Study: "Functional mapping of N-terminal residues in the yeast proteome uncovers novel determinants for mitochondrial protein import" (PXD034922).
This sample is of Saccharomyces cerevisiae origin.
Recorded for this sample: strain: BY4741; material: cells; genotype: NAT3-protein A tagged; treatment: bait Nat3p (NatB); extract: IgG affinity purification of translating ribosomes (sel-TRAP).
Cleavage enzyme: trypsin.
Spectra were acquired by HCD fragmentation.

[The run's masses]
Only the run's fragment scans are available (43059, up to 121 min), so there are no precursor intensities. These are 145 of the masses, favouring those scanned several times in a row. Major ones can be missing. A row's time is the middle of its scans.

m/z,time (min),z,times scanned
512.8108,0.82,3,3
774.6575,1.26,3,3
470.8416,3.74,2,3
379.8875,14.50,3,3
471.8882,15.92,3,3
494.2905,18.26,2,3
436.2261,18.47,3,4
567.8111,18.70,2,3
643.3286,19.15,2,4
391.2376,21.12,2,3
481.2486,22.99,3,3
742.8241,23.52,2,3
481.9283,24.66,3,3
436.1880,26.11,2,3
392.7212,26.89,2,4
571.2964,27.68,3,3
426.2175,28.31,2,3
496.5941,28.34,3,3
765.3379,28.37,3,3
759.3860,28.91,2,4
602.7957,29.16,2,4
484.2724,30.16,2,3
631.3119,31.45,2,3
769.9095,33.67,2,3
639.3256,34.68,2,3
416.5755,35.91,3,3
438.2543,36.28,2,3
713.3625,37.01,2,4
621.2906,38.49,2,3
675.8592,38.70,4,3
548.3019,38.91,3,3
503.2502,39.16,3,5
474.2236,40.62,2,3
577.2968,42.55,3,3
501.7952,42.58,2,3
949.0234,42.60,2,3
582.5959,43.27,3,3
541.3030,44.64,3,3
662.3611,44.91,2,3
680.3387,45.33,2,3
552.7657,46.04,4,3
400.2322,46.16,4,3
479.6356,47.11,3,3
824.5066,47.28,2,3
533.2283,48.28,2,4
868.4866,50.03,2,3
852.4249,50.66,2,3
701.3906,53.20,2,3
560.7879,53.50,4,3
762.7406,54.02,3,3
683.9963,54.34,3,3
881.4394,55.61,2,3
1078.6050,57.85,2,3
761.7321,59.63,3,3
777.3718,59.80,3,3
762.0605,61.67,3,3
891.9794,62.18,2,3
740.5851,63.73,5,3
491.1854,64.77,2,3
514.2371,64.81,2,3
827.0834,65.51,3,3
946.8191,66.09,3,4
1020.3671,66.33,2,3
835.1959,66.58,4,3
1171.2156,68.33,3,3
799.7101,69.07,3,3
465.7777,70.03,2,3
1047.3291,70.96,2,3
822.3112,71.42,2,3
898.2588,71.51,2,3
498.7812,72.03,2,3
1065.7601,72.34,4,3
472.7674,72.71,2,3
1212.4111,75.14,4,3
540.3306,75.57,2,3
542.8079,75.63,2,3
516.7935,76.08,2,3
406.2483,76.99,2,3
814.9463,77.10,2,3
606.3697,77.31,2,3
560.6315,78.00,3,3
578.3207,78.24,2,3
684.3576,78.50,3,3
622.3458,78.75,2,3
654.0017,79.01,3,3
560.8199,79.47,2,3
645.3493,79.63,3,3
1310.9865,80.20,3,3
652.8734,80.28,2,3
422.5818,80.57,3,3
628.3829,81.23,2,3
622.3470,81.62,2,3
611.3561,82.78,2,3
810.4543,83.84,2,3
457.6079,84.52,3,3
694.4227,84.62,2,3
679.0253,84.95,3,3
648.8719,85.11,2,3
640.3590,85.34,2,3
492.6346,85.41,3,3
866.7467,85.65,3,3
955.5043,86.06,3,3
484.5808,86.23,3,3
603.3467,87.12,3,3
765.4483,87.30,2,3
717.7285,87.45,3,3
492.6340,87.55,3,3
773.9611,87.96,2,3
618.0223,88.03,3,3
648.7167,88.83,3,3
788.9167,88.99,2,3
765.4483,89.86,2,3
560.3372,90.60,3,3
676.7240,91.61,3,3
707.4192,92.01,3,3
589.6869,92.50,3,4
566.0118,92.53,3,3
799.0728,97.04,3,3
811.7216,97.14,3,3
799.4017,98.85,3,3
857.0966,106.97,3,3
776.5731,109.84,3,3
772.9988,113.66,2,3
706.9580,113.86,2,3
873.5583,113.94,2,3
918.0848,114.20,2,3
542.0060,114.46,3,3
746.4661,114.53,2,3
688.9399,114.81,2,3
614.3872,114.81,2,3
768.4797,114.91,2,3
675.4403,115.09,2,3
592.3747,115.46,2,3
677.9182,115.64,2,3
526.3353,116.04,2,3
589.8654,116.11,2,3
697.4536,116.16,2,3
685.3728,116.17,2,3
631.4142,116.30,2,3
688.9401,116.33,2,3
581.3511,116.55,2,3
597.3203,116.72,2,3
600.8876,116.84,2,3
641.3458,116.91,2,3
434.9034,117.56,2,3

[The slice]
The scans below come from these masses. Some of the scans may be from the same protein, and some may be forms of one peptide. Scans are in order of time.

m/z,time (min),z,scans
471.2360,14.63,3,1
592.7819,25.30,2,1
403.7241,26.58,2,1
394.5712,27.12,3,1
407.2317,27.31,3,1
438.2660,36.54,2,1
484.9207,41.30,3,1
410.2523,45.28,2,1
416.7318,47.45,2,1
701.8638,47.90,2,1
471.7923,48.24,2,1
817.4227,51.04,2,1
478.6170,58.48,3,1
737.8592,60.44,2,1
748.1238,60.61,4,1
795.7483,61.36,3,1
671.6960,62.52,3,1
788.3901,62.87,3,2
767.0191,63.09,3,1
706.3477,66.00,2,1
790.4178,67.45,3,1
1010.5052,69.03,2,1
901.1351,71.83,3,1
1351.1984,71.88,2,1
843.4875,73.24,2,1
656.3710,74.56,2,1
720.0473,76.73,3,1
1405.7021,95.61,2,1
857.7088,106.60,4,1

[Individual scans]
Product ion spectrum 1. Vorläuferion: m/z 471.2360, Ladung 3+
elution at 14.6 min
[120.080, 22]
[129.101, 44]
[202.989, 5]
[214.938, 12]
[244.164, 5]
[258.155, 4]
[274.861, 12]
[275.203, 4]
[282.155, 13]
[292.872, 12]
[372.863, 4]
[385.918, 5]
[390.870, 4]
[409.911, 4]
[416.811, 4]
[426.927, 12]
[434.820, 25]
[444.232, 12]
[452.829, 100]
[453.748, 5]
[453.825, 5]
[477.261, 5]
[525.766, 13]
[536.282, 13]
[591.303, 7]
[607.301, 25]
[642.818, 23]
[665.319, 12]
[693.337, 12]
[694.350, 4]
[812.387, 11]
Labelled peaks: y2 +KK = 275.203; y4 +SD = 477.261; y6 +SE = 693.337; b2 +RT = 258.155; b3 +W = 444.232; b4 +F = 591.303; y1-H2O = 129.101; Imm-F = 120.080
Candidates:
#1 RTWFQSESDKK (strong)

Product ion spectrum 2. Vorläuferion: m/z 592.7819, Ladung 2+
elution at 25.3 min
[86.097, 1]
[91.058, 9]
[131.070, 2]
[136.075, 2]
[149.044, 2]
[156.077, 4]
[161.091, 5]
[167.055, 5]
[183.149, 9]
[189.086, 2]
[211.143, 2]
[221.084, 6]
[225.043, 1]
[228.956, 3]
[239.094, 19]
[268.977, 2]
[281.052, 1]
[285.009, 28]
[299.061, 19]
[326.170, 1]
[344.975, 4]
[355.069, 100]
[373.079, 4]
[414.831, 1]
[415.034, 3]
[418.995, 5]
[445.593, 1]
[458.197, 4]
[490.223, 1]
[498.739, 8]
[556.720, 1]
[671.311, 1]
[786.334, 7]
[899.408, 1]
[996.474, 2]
Labelled peaks: y1 +H = 156.077; y4 +SNT = 458.197; y6 +NV = 671.311; y7 +D = 786.334; y8 +I = 899.408; y9 +P = 996.474; y9^2 = 498.739; b2 +TS = 189.086; y9-NH3^2 = 490.223; a2 = 161.091; Imm-L/I = 86.097
Candidates:
#1 TSPIDNVSNTH (strong)

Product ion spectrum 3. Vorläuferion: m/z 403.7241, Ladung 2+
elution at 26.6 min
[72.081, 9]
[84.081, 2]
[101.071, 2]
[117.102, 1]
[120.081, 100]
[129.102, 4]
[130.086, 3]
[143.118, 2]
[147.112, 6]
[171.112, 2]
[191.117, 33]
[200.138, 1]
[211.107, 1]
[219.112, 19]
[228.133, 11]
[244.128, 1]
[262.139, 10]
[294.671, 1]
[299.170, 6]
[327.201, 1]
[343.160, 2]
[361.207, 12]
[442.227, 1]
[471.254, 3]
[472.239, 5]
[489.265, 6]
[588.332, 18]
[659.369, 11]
Labelled peaks: y1 +K = 147.112; y2 +D = 262.139; y3 +V = 361.207; y4 +Q = 489.265; y5 +V = 588.332; y5^2 = 294.671; y6 +A = 659.369; b2 +FA = 219.112; y1-H2O = 129.102; y1-NH3 = 130.086; y2-H2O = 244.128; y4-H2O = 471.254; y4-NH3 = 472.239; a2 = 191.117; int(AV-CO) = 143.118; int(AV) = 171.112; int(VQ-CO) = 200.138; int(VQ) = 228.133; int(AVQ) = 299.170; int(VQV) = 327.201; int(QVD) = 343.160; int(VQVD) = 442.227; Imm-V = 72.081; Imm-K-NH3 = 84.081; Imm-Q = 101.071; Imm-F = 120.081
Candidates:
#1 FAVQVDK (very strong)

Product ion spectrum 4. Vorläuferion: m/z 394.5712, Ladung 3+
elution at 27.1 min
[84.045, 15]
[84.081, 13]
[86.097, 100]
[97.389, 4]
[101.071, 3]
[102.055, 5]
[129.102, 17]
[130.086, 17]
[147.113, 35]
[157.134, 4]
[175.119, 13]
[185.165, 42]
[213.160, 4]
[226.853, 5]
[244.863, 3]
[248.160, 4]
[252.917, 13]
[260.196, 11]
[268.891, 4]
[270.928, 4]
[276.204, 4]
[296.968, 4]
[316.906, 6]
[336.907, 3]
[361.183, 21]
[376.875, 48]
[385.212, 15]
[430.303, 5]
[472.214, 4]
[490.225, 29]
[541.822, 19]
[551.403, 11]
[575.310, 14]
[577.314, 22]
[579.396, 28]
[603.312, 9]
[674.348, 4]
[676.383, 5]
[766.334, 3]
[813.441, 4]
Labelled peaks: y1 +R = 175.119; y3 +GE = 361.183; y4 +E = 490.225; y5 +I = 603.312; y7 +PI = 813.441; y9^2 +LR = 541.822; b2 +VL = 213.160; b5 +RPI = 579.396; y4-H2O = 472.214; a2 = 185.165; a5 = 551.403; Imm-E-H2O = 84.045; Imm-L/I = 86.097; Imm-E = 102.055
Candidates:
#1 VLRPIIEGER (very strong)

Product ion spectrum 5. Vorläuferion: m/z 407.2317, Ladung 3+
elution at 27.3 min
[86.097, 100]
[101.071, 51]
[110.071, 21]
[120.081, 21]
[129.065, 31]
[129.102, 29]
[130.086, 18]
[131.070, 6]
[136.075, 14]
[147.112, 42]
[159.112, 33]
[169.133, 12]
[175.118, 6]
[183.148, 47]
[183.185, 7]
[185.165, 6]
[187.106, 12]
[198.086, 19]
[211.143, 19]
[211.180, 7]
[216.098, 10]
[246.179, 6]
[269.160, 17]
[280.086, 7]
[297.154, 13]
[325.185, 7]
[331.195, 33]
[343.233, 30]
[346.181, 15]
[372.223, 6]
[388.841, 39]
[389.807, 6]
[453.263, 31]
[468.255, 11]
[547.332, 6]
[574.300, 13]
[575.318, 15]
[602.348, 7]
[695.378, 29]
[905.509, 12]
Labelled peaks: y1 +K = 147.112; y3 +PS = 331.195; y4 +H = 468.255; y6 +NL = 695.378; y8 +PI = 905.509; y8^2 = 453.263; b2 +GA = 129.065; b3 +S = 216.098; y1-H2O = 129.102; y1-NH3 = 130.086; b3-H2O = 198.086; b4-H2O = 297.154; a2 = 101.071; int(SV-CO) = 159.112; int(PI-CO) = 183.148; int(SV) = 187.106; int(PI) = 211.143; int(PIN) = 325.185; Imm-L/I = 86.097; Imm-H = 110.071
Candidates:
#1 GASVPINLHPSK (very strong)

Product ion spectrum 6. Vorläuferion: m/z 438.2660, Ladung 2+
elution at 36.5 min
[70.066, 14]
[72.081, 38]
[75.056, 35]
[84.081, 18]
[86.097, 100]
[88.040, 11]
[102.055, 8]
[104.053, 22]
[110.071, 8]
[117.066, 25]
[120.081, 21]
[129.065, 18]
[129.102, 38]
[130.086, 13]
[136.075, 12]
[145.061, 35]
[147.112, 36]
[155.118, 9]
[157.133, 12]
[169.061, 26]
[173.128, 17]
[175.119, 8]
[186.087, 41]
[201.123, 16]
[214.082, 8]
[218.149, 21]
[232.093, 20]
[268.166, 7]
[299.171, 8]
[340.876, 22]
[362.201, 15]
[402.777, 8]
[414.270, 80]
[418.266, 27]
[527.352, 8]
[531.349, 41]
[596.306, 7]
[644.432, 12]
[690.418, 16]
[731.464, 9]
Labelled peaks: no ion series assigned
Candidates: no confident match

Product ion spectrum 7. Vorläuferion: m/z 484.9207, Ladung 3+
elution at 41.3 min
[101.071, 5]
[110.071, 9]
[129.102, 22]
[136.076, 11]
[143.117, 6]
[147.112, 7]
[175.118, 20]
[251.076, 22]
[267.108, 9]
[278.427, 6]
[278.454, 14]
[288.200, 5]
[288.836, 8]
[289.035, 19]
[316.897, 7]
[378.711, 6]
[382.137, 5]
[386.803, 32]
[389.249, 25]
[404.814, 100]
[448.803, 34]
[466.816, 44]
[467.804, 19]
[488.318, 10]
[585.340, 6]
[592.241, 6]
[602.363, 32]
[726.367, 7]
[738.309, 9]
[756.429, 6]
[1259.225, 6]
Labelled peaks: y1 +R = 175.118; y2 +L = 288.200; y3 +T = 389.249; y4 +V = 488.318; y5 +N = 602.363; b2 +EH = 267.108; b3 +D = 382.137; b6 +IDQ = 738.309; y5-NH3 = 585.340; b5-H2O = 592.241; Imm-Q = 101.071; Imm-H = 110.071
Candidates:
#1 EHDIDQLNVTLR (very strong)

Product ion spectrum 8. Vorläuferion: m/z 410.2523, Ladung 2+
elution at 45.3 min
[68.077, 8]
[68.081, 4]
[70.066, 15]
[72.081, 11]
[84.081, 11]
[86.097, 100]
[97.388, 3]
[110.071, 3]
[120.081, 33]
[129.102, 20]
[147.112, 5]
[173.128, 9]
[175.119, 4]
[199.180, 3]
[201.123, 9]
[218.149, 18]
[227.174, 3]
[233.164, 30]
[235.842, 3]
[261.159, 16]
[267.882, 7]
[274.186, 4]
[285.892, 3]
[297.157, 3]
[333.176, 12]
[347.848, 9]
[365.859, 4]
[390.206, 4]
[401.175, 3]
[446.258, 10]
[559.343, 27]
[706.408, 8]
Labelled peaks: y1 +K = 147.112; y2 +A = 218.149; y3 +D = 333.176; y4 +I = 446.258; y5 +I = 559.343; y6 +F = 706.408; b2 +IF = 261.159; y1-H2O = 129.102; y2-NH3 = 201.123; a2 = 233.164; int(II-CO) = 199.180; int(II) = 227.174; Imm-K-NH3 = 84.081; Imm-L/I = 86.097; Imm-F = 120.081
Candidates:
#1 IFIIDAK (very strong)

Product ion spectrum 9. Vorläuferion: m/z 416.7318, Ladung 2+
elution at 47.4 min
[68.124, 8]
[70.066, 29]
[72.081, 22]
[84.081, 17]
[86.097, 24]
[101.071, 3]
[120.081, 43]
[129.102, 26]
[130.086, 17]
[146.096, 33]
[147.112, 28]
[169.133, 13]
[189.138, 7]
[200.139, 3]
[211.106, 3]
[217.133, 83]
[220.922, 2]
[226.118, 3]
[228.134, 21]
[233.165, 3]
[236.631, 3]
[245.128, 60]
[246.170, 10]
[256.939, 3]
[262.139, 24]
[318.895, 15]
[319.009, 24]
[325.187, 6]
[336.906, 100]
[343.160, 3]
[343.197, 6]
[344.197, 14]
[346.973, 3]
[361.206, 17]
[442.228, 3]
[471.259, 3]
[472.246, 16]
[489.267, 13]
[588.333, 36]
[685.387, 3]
Compared with scan 3, the neutral mass is about 26.02 Da heavier. Shared peaks include scan 3's y1, y2, y3, y4 and y5. Moved by the same mass: scan 3's b2 to 245.128.
Labelled peaks: y1 +K = 147.112; y2 +D = 262.139; y3 +V = 361.206; y4 +Q = 489.267; y5 +V = 588.333; b2 +(+26.02)-FA = 245.128; b3 +V = 344.197; b4 +Q = 472.246; y1-H2O = 129.102; y1-NH3 = 130.086; y3-H2O = 343.197; y4-H2O = 471.259; a1 = 146.096; a2 = 217.133; int(VQ-CO) = 200.139; int(VQ) = 228.134; int(QVD) = 343.160; int(VQVD) = 442.228; Imm-V = 72.081; Imm-K-NH3 = 84.081; Imm-Q = 101.071; Imm-F = 120.081
Candidates:
#1 (+26.02)-FAVQVDK (moderate)

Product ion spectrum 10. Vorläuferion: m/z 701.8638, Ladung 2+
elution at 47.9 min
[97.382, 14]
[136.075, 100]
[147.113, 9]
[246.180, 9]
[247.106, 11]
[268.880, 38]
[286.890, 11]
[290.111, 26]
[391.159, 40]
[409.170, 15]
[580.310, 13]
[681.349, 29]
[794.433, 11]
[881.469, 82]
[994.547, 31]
Labelled peaks: y1 +K = 147.113; y2 +V = 246.180; y5 +GNY = 580.310; y6 +T = 681.349; y7 +L = 794.433; y8 +S = 881.469; y9 +I = 994.547; b4 = 409.170; b3-H2O = 290.111; b4-H2O = 391.159; Imm-Y = 136.075
Candidates:
#1 GSYTISLTGNYVK (very strong)

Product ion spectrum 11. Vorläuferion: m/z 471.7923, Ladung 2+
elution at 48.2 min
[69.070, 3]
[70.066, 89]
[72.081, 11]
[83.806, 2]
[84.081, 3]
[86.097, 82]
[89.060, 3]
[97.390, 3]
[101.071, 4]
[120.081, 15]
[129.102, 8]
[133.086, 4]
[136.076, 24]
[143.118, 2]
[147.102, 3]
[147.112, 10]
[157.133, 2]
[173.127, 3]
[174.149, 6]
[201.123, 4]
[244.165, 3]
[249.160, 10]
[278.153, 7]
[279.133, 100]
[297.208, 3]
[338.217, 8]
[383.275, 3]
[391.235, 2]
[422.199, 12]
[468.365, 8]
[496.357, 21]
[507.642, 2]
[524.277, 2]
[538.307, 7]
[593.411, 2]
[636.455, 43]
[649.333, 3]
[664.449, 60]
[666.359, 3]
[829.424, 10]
Labelled peaks: y2 +PY = 279.133; b3 +RII = 383.275; b4 +I = 496.357; b5 +P = 593.411; b5^2 = 297.208; b6 +A = 664.449; a4 = 468.365; a6 = 636.455; Imm-P = 70.066; Imm-L/I = 86.097; Imm-Y = 136.076
Candidates:
#1 RIIIPAPY (strong)

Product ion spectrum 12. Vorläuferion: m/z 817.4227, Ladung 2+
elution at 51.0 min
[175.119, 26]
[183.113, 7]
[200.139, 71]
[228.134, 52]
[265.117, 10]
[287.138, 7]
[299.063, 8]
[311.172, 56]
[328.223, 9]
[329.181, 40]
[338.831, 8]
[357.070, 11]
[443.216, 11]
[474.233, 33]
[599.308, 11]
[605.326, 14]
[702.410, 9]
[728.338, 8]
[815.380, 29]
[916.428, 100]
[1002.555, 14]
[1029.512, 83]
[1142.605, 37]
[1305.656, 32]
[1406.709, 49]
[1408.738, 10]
Labelled peaks: y1 +R = 175.119; y3 +MH = 443.216; y5 +GV = 599.308; y7 +SE = 815.380; y8 +T = 916.428; y9 +L = 1029.512; y10 +L = 1142.605; y11 +Y = 1305.656; y12 +T = 1406.709; b2 +NI = 228.134; b3 +T = 329.181; b5 +YL = 605.326; b3-H2O = 311.172; b4-H2O = 474.233; a2 = 200.139; int(TY) = 265.117; int(LLT) = 328.223
Candidates:
#1 NITYLLTSEGVMHR (very strong)

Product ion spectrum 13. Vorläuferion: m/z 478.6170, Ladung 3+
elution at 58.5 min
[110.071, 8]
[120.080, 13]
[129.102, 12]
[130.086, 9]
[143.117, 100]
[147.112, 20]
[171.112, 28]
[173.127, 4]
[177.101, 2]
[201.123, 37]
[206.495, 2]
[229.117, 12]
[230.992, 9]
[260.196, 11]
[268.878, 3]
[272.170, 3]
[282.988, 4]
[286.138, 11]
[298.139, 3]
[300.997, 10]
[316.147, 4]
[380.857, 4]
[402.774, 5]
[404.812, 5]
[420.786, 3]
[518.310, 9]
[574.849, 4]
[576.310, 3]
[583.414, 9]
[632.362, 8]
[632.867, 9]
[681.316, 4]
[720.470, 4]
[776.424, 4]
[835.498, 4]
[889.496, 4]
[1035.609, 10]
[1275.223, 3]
Labelled peaks: y1 +K = 147.112; y2 +I = 260.196; y5 +PLI = 583.414; y6 +H = 720.470; y7 +D = 835.498; y9 +SL = 1035.609; y9^2 = 518.310; y10^2 +L = 574.849; y11^2 +D = 632.362; b2 +GL = 171.112; b3 +D = 286.138; y1-H2O = 129.102; y1-NH3 = 130.086; a2 = 143.117; int(LS-CO) = 173.127; int(LS) = 201.123; int(LD) = 229.117; int(DLS-H2O) = 298.139; int(DLS) = 316.147; Imm-H = 110.071; y11^2 iso1 = 632.867
Candidates:
#1 GLDLSLDHPLIIK (very strong)

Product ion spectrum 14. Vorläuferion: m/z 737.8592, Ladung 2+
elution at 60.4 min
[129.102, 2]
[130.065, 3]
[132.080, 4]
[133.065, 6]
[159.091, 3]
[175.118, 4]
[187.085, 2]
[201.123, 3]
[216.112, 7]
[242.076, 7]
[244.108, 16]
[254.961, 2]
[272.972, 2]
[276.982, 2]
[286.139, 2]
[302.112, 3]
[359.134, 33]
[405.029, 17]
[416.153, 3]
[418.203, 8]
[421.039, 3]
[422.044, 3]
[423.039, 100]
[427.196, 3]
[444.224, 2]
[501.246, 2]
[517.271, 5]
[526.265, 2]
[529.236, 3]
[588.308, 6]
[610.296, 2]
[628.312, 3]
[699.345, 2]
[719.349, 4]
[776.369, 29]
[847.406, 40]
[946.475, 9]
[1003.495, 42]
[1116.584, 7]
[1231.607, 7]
Labelled peaks: y1 +R = 175.118; y4 +GGE = 418.203; y5 +V = 517.271; y6 +A = 588.308; y7 +M = 719.349; y8 +G = 776.369; y9 +A = 847.406; y10 +V = 946.475; y11 +G = 1003.495; y12 +I = 1116.584; y13 +D = 1231.607; b2 +GW = 244.108; b3 +D = 359.134; b5 +IG = 529.236; b6 +V = 628.312; b7 +A = 699.345; b6-H2O = 610.296; a2 = 216.112; a5 = 501.246; int(DIG) = 286.139; int(WD) = 302.112; Imm-W = 159.091
Candidates:
#1 GWDIGVAGMAVGGER (very strong)

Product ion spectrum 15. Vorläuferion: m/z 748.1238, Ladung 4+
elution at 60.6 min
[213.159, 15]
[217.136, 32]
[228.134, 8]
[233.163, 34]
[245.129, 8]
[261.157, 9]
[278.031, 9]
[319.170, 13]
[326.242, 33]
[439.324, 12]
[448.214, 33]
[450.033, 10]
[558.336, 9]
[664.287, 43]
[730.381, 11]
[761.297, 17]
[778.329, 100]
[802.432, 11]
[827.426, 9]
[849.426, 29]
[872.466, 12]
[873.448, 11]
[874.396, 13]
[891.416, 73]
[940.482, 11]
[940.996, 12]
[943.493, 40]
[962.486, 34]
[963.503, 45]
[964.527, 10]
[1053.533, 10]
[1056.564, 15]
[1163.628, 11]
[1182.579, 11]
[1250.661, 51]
Labelled peaks: y3 +GSR = 319.170; y4 +E = 448.214; y6 +SE = 664.287; y7 +N = 778.329; y8 +L = 891.416; b2 +LF = 261.157; b9 = 1053.533; b10 +E = 1182.579; b16^2 = 940.482; y7-NH3 = 761.297; y8-NH3 = 874.396; a2 = 233.163; int(LN) = 228.134
Candidates:
#1 LFEAQHEVVEKNDLLNFALNSEEGSR as its M+1 isotope (strong)

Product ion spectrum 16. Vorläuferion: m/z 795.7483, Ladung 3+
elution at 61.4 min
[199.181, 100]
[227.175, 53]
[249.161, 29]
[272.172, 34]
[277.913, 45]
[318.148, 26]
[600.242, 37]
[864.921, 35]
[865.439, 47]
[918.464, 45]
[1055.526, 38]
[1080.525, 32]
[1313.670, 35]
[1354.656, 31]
Labelled peaks: y8 = 918.464; y9 +H = 1055.526; y12 +GEL = 1354.656; y16^2 = 864.921; b2 +II = 227.175; a2 = 199.181; int(IM(+15.99)G) = 318.148
Candidates:
#1 IIM(+15.99)GLLGMSVGELHGSLTQEQR (weak)

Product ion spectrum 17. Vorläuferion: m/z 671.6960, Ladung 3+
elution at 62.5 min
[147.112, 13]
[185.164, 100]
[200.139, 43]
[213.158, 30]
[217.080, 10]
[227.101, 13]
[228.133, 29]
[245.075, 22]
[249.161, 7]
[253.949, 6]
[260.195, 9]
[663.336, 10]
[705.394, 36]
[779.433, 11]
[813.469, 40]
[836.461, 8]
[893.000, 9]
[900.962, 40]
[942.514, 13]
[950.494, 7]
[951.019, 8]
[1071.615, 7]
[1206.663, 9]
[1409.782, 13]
Labelled peaks: y1 +K = 147.112; y2 +I = 260.195; y7 = 813.469; y8 +E = 942.514; y12 = 1409.782; y12^2 = 705.394; y15^2 +DEF = 900.962; y16^2 +V = 950.494; b2 +IV = 213.158; a2 = 185.164; int(DE-CO) = 217.080; int(PE) = 227.101; int(DE) = 245.075
Candidates:
#1 IVDEFPELKEPVEDIIK (strong)

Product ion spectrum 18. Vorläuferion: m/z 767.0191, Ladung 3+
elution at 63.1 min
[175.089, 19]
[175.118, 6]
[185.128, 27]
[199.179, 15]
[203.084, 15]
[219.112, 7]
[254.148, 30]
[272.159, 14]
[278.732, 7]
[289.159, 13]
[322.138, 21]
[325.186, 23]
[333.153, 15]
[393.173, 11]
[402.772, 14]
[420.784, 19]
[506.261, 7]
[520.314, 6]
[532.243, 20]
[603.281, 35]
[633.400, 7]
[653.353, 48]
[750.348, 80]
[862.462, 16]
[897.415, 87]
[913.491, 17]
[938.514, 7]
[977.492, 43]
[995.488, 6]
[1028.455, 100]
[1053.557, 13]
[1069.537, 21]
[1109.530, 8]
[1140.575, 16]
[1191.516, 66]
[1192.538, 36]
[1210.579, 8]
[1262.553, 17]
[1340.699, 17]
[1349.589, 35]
Labelled peaks: y1 +R = 175.118; y5 = 653.353; y9 = 1069.537; y10 +A = 1140.575; y12 +SL = 1340.699; b2 +AM = 203.084; a2 = 175.089
Candidates:
#1 AMMSENMYSLASSEIPMHIR as its M+1 isotope (strong)

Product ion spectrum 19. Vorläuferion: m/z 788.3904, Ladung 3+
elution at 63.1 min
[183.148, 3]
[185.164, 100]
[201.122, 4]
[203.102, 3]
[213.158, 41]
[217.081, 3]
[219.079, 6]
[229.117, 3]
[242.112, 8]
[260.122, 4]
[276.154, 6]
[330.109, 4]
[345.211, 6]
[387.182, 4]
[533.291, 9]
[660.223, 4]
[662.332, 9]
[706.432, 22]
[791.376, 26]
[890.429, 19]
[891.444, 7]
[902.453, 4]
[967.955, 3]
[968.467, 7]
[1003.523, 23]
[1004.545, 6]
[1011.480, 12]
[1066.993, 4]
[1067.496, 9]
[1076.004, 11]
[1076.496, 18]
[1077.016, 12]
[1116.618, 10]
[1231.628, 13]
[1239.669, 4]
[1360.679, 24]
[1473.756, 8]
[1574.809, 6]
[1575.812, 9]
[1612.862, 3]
Labelled peaks: y2 +EK = 276.154; y3^2 +E = 203.102; y4 +K = 533.291; y5 +E = 662.332; y6 +E = 791.376; y7 +V = 890.429; y8 +L = 1003.523; y9 +I = 1116.618; y10 +D = 1231.628; y11 +E = 1360.679; y12 +I = 1473.756; y13 +T = 1574.809; y15^2 +ND = 902.453; y16^2 +M = 967.955; y17^2 +S = 1011.480; y18^2 +E = 1076.004; b2 +LV = 213.158; y3-H2O = 387.182; y18-H2O^2 = 1066.993; y18-NH3^2 = 1067.496; a2 = 185.164; int(VE-CO) = 201.122; int(ES) = 217.081; int(SM) = 219.079; int(VE) = 229.117; y18^2 iso1 = 1076.496; y13 iso1 = 1575.812
Candidates:
#1 LVESMNDTIEDILVEEKEEK (very strong)

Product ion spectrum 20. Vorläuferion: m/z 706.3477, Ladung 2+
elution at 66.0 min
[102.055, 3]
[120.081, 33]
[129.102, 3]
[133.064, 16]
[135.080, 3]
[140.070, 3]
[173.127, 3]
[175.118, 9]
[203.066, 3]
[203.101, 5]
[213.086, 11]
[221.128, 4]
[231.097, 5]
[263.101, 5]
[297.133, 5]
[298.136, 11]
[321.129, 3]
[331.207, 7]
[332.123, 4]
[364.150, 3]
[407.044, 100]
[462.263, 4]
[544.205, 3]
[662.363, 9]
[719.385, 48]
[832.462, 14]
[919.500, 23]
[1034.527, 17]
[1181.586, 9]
Labelled peaks: y1 +R = 175.118; y3 +GV = 331.207; y6 +SLM = 662.363; y7 +G = 719.385; y8 +L = 832.462; y9 +S = 919.500; y10 +D = 1034.527; y11 +F = 1181.586; b2 +ET = 231.097; b2-H2O = 213.086; a1 = 102.055; a2 = 203.101; int(DS) = 203.066; int(FD) = 263.101; int(TFD) = 364.150; Imm-F = 120.081
Candidates:
#1 ETFDSLGSLMGVR (very strong)

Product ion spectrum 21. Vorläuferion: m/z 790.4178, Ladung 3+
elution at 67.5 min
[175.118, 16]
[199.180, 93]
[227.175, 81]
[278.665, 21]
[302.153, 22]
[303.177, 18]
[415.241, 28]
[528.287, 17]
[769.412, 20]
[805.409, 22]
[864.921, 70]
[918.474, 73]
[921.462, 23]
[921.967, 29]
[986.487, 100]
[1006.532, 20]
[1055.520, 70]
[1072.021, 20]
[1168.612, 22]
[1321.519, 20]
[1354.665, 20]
Labelled peaks: y1 +R = 175.118; y2 +Q = 303.177; y8 = 918.474; y9 +H = 1055.520; y10 +L = 1168.612; y12 +GE = 1354.665; y16^2 = 864.921; y17^2 +L = 921.462; y19^2 +GL = 1006.532; y20^2 +M = 1072.021; b2 +II = 227.175; b4 +MG = 415.241; a2 = 199.180; int(IMG) = 302.153; y17^2 iso1 = 921.967
Candidates:
#1 IIMGLLGMSVGELHGSLTQEQR (very strong)

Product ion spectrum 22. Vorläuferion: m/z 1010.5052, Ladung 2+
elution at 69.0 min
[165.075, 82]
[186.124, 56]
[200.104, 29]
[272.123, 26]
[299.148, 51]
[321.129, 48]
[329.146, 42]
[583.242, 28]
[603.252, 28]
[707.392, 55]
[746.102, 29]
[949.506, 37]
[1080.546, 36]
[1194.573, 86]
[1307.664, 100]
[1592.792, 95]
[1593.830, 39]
Labelled peaks: y9 = 949.506; y10 +M = 1080.546; y11 +N = 1194.573; y12 +L = 1307.664; y15 +GDI = 1592.792; b2 +QA = 200.104; b3 +E = 329.146; b6-NH3 = 583.242; int(VGD) = 272.123
Candidates:
#1 QAEVGDILNMTDVTTLGSR (strong)

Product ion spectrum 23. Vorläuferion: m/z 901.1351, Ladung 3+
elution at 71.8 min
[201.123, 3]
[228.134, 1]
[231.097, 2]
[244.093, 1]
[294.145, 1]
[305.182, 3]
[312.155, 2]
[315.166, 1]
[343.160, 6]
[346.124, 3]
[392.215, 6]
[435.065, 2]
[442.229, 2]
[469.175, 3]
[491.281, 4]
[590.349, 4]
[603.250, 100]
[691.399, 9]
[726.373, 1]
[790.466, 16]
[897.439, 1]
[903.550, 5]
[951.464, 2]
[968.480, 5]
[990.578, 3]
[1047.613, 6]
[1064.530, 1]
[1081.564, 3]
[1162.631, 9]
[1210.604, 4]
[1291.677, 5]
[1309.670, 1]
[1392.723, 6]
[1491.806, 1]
Labelled peaks: y3 +SAK = 305.182; y4 +S = 392.215; y5 +V = 491.281; y6 +V = 590.349; y7 +T = 691.399; y8 +V = 790.466; y9 +I = 903.550; y10 +S = 990.578; y11 +G = 1047.613; y12 +D = 1162.631; y13 +E = 1291.677; y14 +T = 1392.723; b4 = 343.160; b5 +V = 442.229; b8 +GNL = 726.373; b10 +GN = 897.439; b11 +A = 968.480; b12 +I = 1081.564; b13 +E = 1210.604; b14 +V = 1309.670; y2-NH3 = 201.123; b12-NH3 = 1064.530; a4 = 315.166; int(NL) = 228.134; int(TE) = 231.097; int(DGA) = 244.093; int(TED) = 346.124
Candidates:
#1 VDGAVGNLGNAIEVTEDGSIVTVVSSAK (very strong)

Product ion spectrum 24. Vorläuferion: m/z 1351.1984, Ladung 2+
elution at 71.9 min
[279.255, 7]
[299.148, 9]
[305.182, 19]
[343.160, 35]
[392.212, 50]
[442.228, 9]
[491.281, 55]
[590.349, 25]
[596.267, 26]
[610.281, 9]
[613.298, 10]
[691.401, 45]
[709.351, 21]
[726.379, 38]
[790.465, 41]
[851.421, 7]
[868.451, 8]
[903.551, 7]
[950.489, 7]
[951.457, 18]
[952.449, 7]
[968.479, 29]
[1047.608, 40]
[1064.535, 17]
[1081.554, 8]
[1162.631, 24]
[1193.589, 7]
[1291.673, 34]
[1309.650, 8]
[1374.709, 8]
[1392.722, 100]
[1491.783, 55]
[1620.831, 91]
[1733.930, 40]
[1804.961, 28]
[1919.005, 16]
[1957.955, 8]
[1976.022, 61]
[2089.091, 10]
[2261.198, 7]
Same neutral mass as scan 23, in a different charge state and at about the same time. Shared peaks include that scan's y6, y7, y8, y9, y11, y12, y13 and y14.
Labelled peaks: y3 +SAK = 305.182; y4 +S = 392.212; y5 +V = 491.281; y6 +V = 590.349; y7 +T = 691.401; y8 +V = 790.465; y9 +I = 903.551; y11 +GS = 1047.608; y12 +D = 1162.631; y13 +E = 1291.673; y14 +T = 1392.722; y15 +V = 1491.783; y16 +E = 1620.831; y17 +I = 1733.930; y18 +A = 1804.961; y19 +N = 1919.005; y20 +G = 1976.022; y21 +L = 2089.091; b4 = 343.160; b5 +V = 442.228; b7 +GN = 613.298; b8 +L = 726.379; b11 +GNA = 968.479; b12 +I = 1081.554; y14-H2O = 1374.709; b7-NH3 = 596.267; b8-NH3 = 709.351; b11-NH3 = 951.457; b12-NH3 = 1064.535; b13-NH3 = 1193.589
Candidates:
#1 VDGAVGNLGNAIEVTEDGSIVTVVSSAK (very strong)

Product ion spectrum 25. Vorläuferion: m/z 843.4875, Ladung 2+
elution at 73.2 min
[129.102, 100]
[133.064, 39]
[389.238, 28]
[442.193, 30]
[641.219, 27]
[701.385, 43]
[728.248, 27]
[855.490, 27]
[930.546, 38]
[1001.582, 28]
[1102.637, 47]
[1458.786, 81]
Labelled peaks: y3 +LEK = 389.238; y8 = 930.546; y9 +A = 1001.582; y10 +T = 1102.637; y13 +ENL = 1458.786; b8 = 855.490; y1-H2O = 129.102
Candidates:
#1 KVENLTAVITDLLEK (strong)

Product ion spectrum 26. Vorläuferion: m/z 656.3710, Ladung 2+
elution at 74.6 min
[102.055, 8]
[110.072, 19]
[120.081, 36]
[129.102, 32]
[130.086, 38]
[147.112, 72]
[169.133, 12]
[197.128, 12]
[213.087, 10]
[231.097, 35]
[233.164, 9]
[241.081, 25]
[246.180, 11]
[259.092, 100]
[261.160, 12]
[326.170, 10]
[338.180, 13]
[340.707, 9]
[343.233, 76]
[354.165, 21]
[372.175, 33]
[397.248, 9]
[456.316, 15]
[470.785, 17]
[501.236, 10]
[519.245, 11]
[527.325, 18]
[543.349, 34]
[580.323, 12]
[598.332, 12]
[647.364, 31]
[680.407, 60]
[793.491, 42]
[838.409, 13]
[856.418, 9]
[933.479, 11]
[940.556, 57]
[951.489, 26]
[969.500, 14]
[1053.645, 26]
Labelled peaks: y1 +K = 147.112; y2 +V = 246.180; y3 +P = 343.233; y4 +L = 456.316; y5 +S = 543.349; y6 +H = 680.407; y6^2 = 340.707; y7 +L = 793.491; y7^2 = 397.248; y8 +F = 940.556; y8^2 = 470.785; y9 +I = 1053.645; y9^2 = 527.325; b2 +EE = 259.092; b3 +I = 372.175; b4 +F = 519.245; b7 +LHS = 856.418; b8 +L = 969.500; y1-H2O = 129.102; y1-NH3 = 130.086; b2-H2O = 241.081; b3-H2O = 354.165; b4-H2O = 501.236; b7-H2O = 838.409; b8-H2O = 951.489; a1 = 102.055; a2 = 231.097; p-H2O^2 = 647.364; int(PV-CO) = 169.133; int(PV) = 197.128; int(IF-CO) = 233.164; int(IF) = 261.160; int(LHS) = 338.180; Imm-H = 110.072; Imm-F = 120.081
Candidates:
#1 EEIFLHSLPVK (very strong)

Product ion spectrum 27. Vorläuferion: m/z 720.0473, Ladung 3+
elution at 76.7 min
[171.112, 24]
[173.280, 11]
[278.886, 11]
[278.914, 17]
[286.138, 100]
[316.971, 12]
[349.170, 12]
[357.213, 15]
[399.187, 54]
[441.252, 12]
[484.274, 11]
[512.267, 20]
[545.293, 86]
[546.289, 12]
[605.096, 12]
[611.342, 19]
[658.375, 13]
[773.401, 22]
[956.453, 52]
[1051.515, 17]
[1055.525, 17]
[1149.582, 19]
Labelled peaks: y3 +DSK = 349.170; y5 +PV = 545.293; y6 +I = 658.375; y7 +D = 773.401; y10 +VNY = 1149.582; b2 +GL = 171.112; b3 +D = 286.138; int(PSVD) = 399.187; int(PSVDI) = 512.267; int(PSVDIV) = 611.342
Candidates:
#1 GLDIPSVDIVVNYDIPVDSK (strong)

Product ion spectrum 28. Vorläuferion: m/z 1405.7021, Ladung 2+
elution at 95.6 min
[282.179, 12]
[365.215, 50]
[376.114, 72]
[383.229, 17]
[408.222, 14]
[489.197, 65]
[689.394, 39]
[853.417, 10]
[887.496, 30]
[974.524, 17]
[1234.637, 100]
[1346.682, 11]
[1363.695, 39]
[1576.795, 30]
Labelled peaks: y3 +NFK = 408.222; y6 +PAL = 689.394; y8 +PT = 887.496; y9 +S = 974.524; y11 +PY = 1234.637; y12 +E = 1363.695; y14 +NV = 1576.795; b3 +(+42.01)-SDM = 376.114; b4 +L = 489.197; b8-H2O = 853.417; int(PLA) = 282.179; int(PLAT) = 383.229
Candidates:
#1 (+42.01)-SDMLPLATYSLNVEPYSPTPALNFK (strong)

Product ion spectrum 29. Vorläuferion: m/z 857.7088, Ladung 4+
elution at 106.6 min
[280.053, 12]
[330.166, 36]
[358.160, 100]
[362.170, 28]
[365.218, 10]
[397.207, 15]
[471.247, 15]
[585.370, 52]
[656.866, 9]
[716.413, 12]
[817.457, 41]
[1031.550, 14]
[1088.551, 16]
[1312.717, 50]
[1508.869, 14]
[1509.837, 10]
Labelled peaks: y5 = 585.370; y6 +M = 716.413; y7 +T = 817.457; y9 +DV = 1031.550; y12 +PAI = 1312.717; y12^2 = 656.866; b3 +(+42.01)-SDL = 358.160; b4 +L = 471.247; a3 = 330.166; int(PYT) = 362.170; int(PVPA) = 365.218; int(PAID) = 397.207
Candidates:
#1 (+42.01)-SDLLPLATYSLNVEPYTPVPAIDVTMPITVR (strong)

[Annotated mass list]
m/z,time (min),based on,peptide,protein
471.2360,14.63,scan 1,RTWFQSESDKK,DRS1
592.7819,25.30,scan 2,TSPIDNVSNTH,NUT2
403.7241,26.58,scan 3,FAVQVDK,RPL26B (or a close relative)
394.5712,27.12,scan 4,VLRPIIEGER,PEP5
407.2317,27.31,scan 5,GASVPINLHPSK,RPL26B (or a close relative)
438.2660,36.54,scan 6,unlabelled,-
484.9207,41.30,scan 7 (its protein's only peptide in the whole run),EHDIDQLNVTLR,PAF1 (rests on one peptide)
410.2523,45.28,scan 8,IFIIDAK,PEP5
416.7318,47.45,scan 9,(+26.02)-FAVQVDK (uncertain),"RPL26B (or a close relative), if the peptide is right"
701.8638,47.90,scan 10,GSYTISLTGNYVK,FPR4
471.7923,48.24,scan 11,RIIIPAPY,FPR3
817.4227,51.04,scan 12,NITYLLTSEGVMHR,PEP5
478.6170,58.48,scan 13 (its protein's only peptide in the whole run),GLDLSLDHPLIIK,SLD3 (rests on one peptide)
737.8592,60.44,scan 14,GWDIGVAGMAVGGER,FPR4
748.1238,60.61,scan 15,LFEAQHEVVEKNDLLNFALNSEEGSR as its M+1 isotope,PEP5
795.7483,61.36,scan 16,IIM(+15.99)GLLGMSVGELHGSLTQEQR (uncertain),"DRS1, if the peptide is right"
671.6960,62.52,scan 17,IVDEFPELKEPVEDIIK,NUT2
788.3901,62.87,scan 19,LVESMNDTIEDILVEEKEEK,DRS1
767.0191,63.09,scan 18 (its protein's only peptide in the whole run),AMMSENMYSLASSEIPMHIR as its M+1 isotope,MGS1 (rests on one peptide)
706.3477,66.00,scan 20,ETFDSLGSLMGVR,RRP3
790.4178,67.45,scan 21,IIMGLLGMSVGELHGSLTQEQR,DRS1
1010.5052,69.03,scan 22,QAEVGDILNMTDVTTLGSR,MRPL49
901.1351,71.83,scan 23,VDGAVGNLGNAIEVTEDGSIVTVVSSAK,RPL22B
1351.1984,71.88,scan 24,VDGAVGNLGNAIEVTEDGSIVTVVSSAK,RPL22B
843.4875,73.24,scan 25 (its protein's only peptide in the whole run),KVENLTAVITDLLEK,YVC1 (rests on one peptide)
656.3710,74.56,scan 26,EEIFLHSLPVK,RPS2
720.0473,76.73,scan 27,GLDIPSVDIVVNYDIPVDSK,RRP3
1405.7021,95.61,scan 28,(+42.01)-SDMLPLATYSLNVEPYSPTPALNFK,FPR4
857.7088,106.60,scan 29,(+42.01)-SDLLPLATYSLNVEPYTPVPAIDVTMPITVR,FPR3

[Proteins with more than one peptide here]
- Scans 1, 19 and 21: 3 peptides of ATP-dependent RNA helicase DRS1 (DRS1, P32892). These scans cover residues 497-518, 627-646 and 674-684 of its 752 residues. Scan 16 may belong here too.
- Scans 2 and 17: 2 peptides of Mediator of RNA polymerase II transcription subunit 10 (NUT2, Q06213). These scans cover residues 129-145 and 147-157 of its 157 residues.
- Scans 3 and 5: 2 peptides of Large ribosomal subunit protein uL24B (RPL26B, P53221). These scans cover residues 78-84 and 92-103 of its 127 residues. Each could also come from a close relative. Scan 9 may belong here too.
- Scans 4, 8, 12 and 15: 4 peptides of E3 ubiquitin-protein ligase PEP5 (PEP5, P12868). These scans cover residues 301-307, 333-346, 843-852 and 982-1007 of its 1029 residues.
- Scans 10, 14 and 28: 3 peptides of FK506-binding protein 4 (FPR4, Q06205). These scans cover residues 2-26, 153-165 and 344-358 of its 392 residues.
- Scans 11 and 29: 2 peptides of Peptidyl-prolyl cis-trans isomerase (FPR3, P38911). These scans cover residues 2-32 and 377-384 of its 411 residues.
- Scans 20 and 27: 2 peptides of ATP-dependent rRNA helicase RRP3 (RRP3, P38712). These scans cover residues 167-179 and 384-403 of its 501 residues.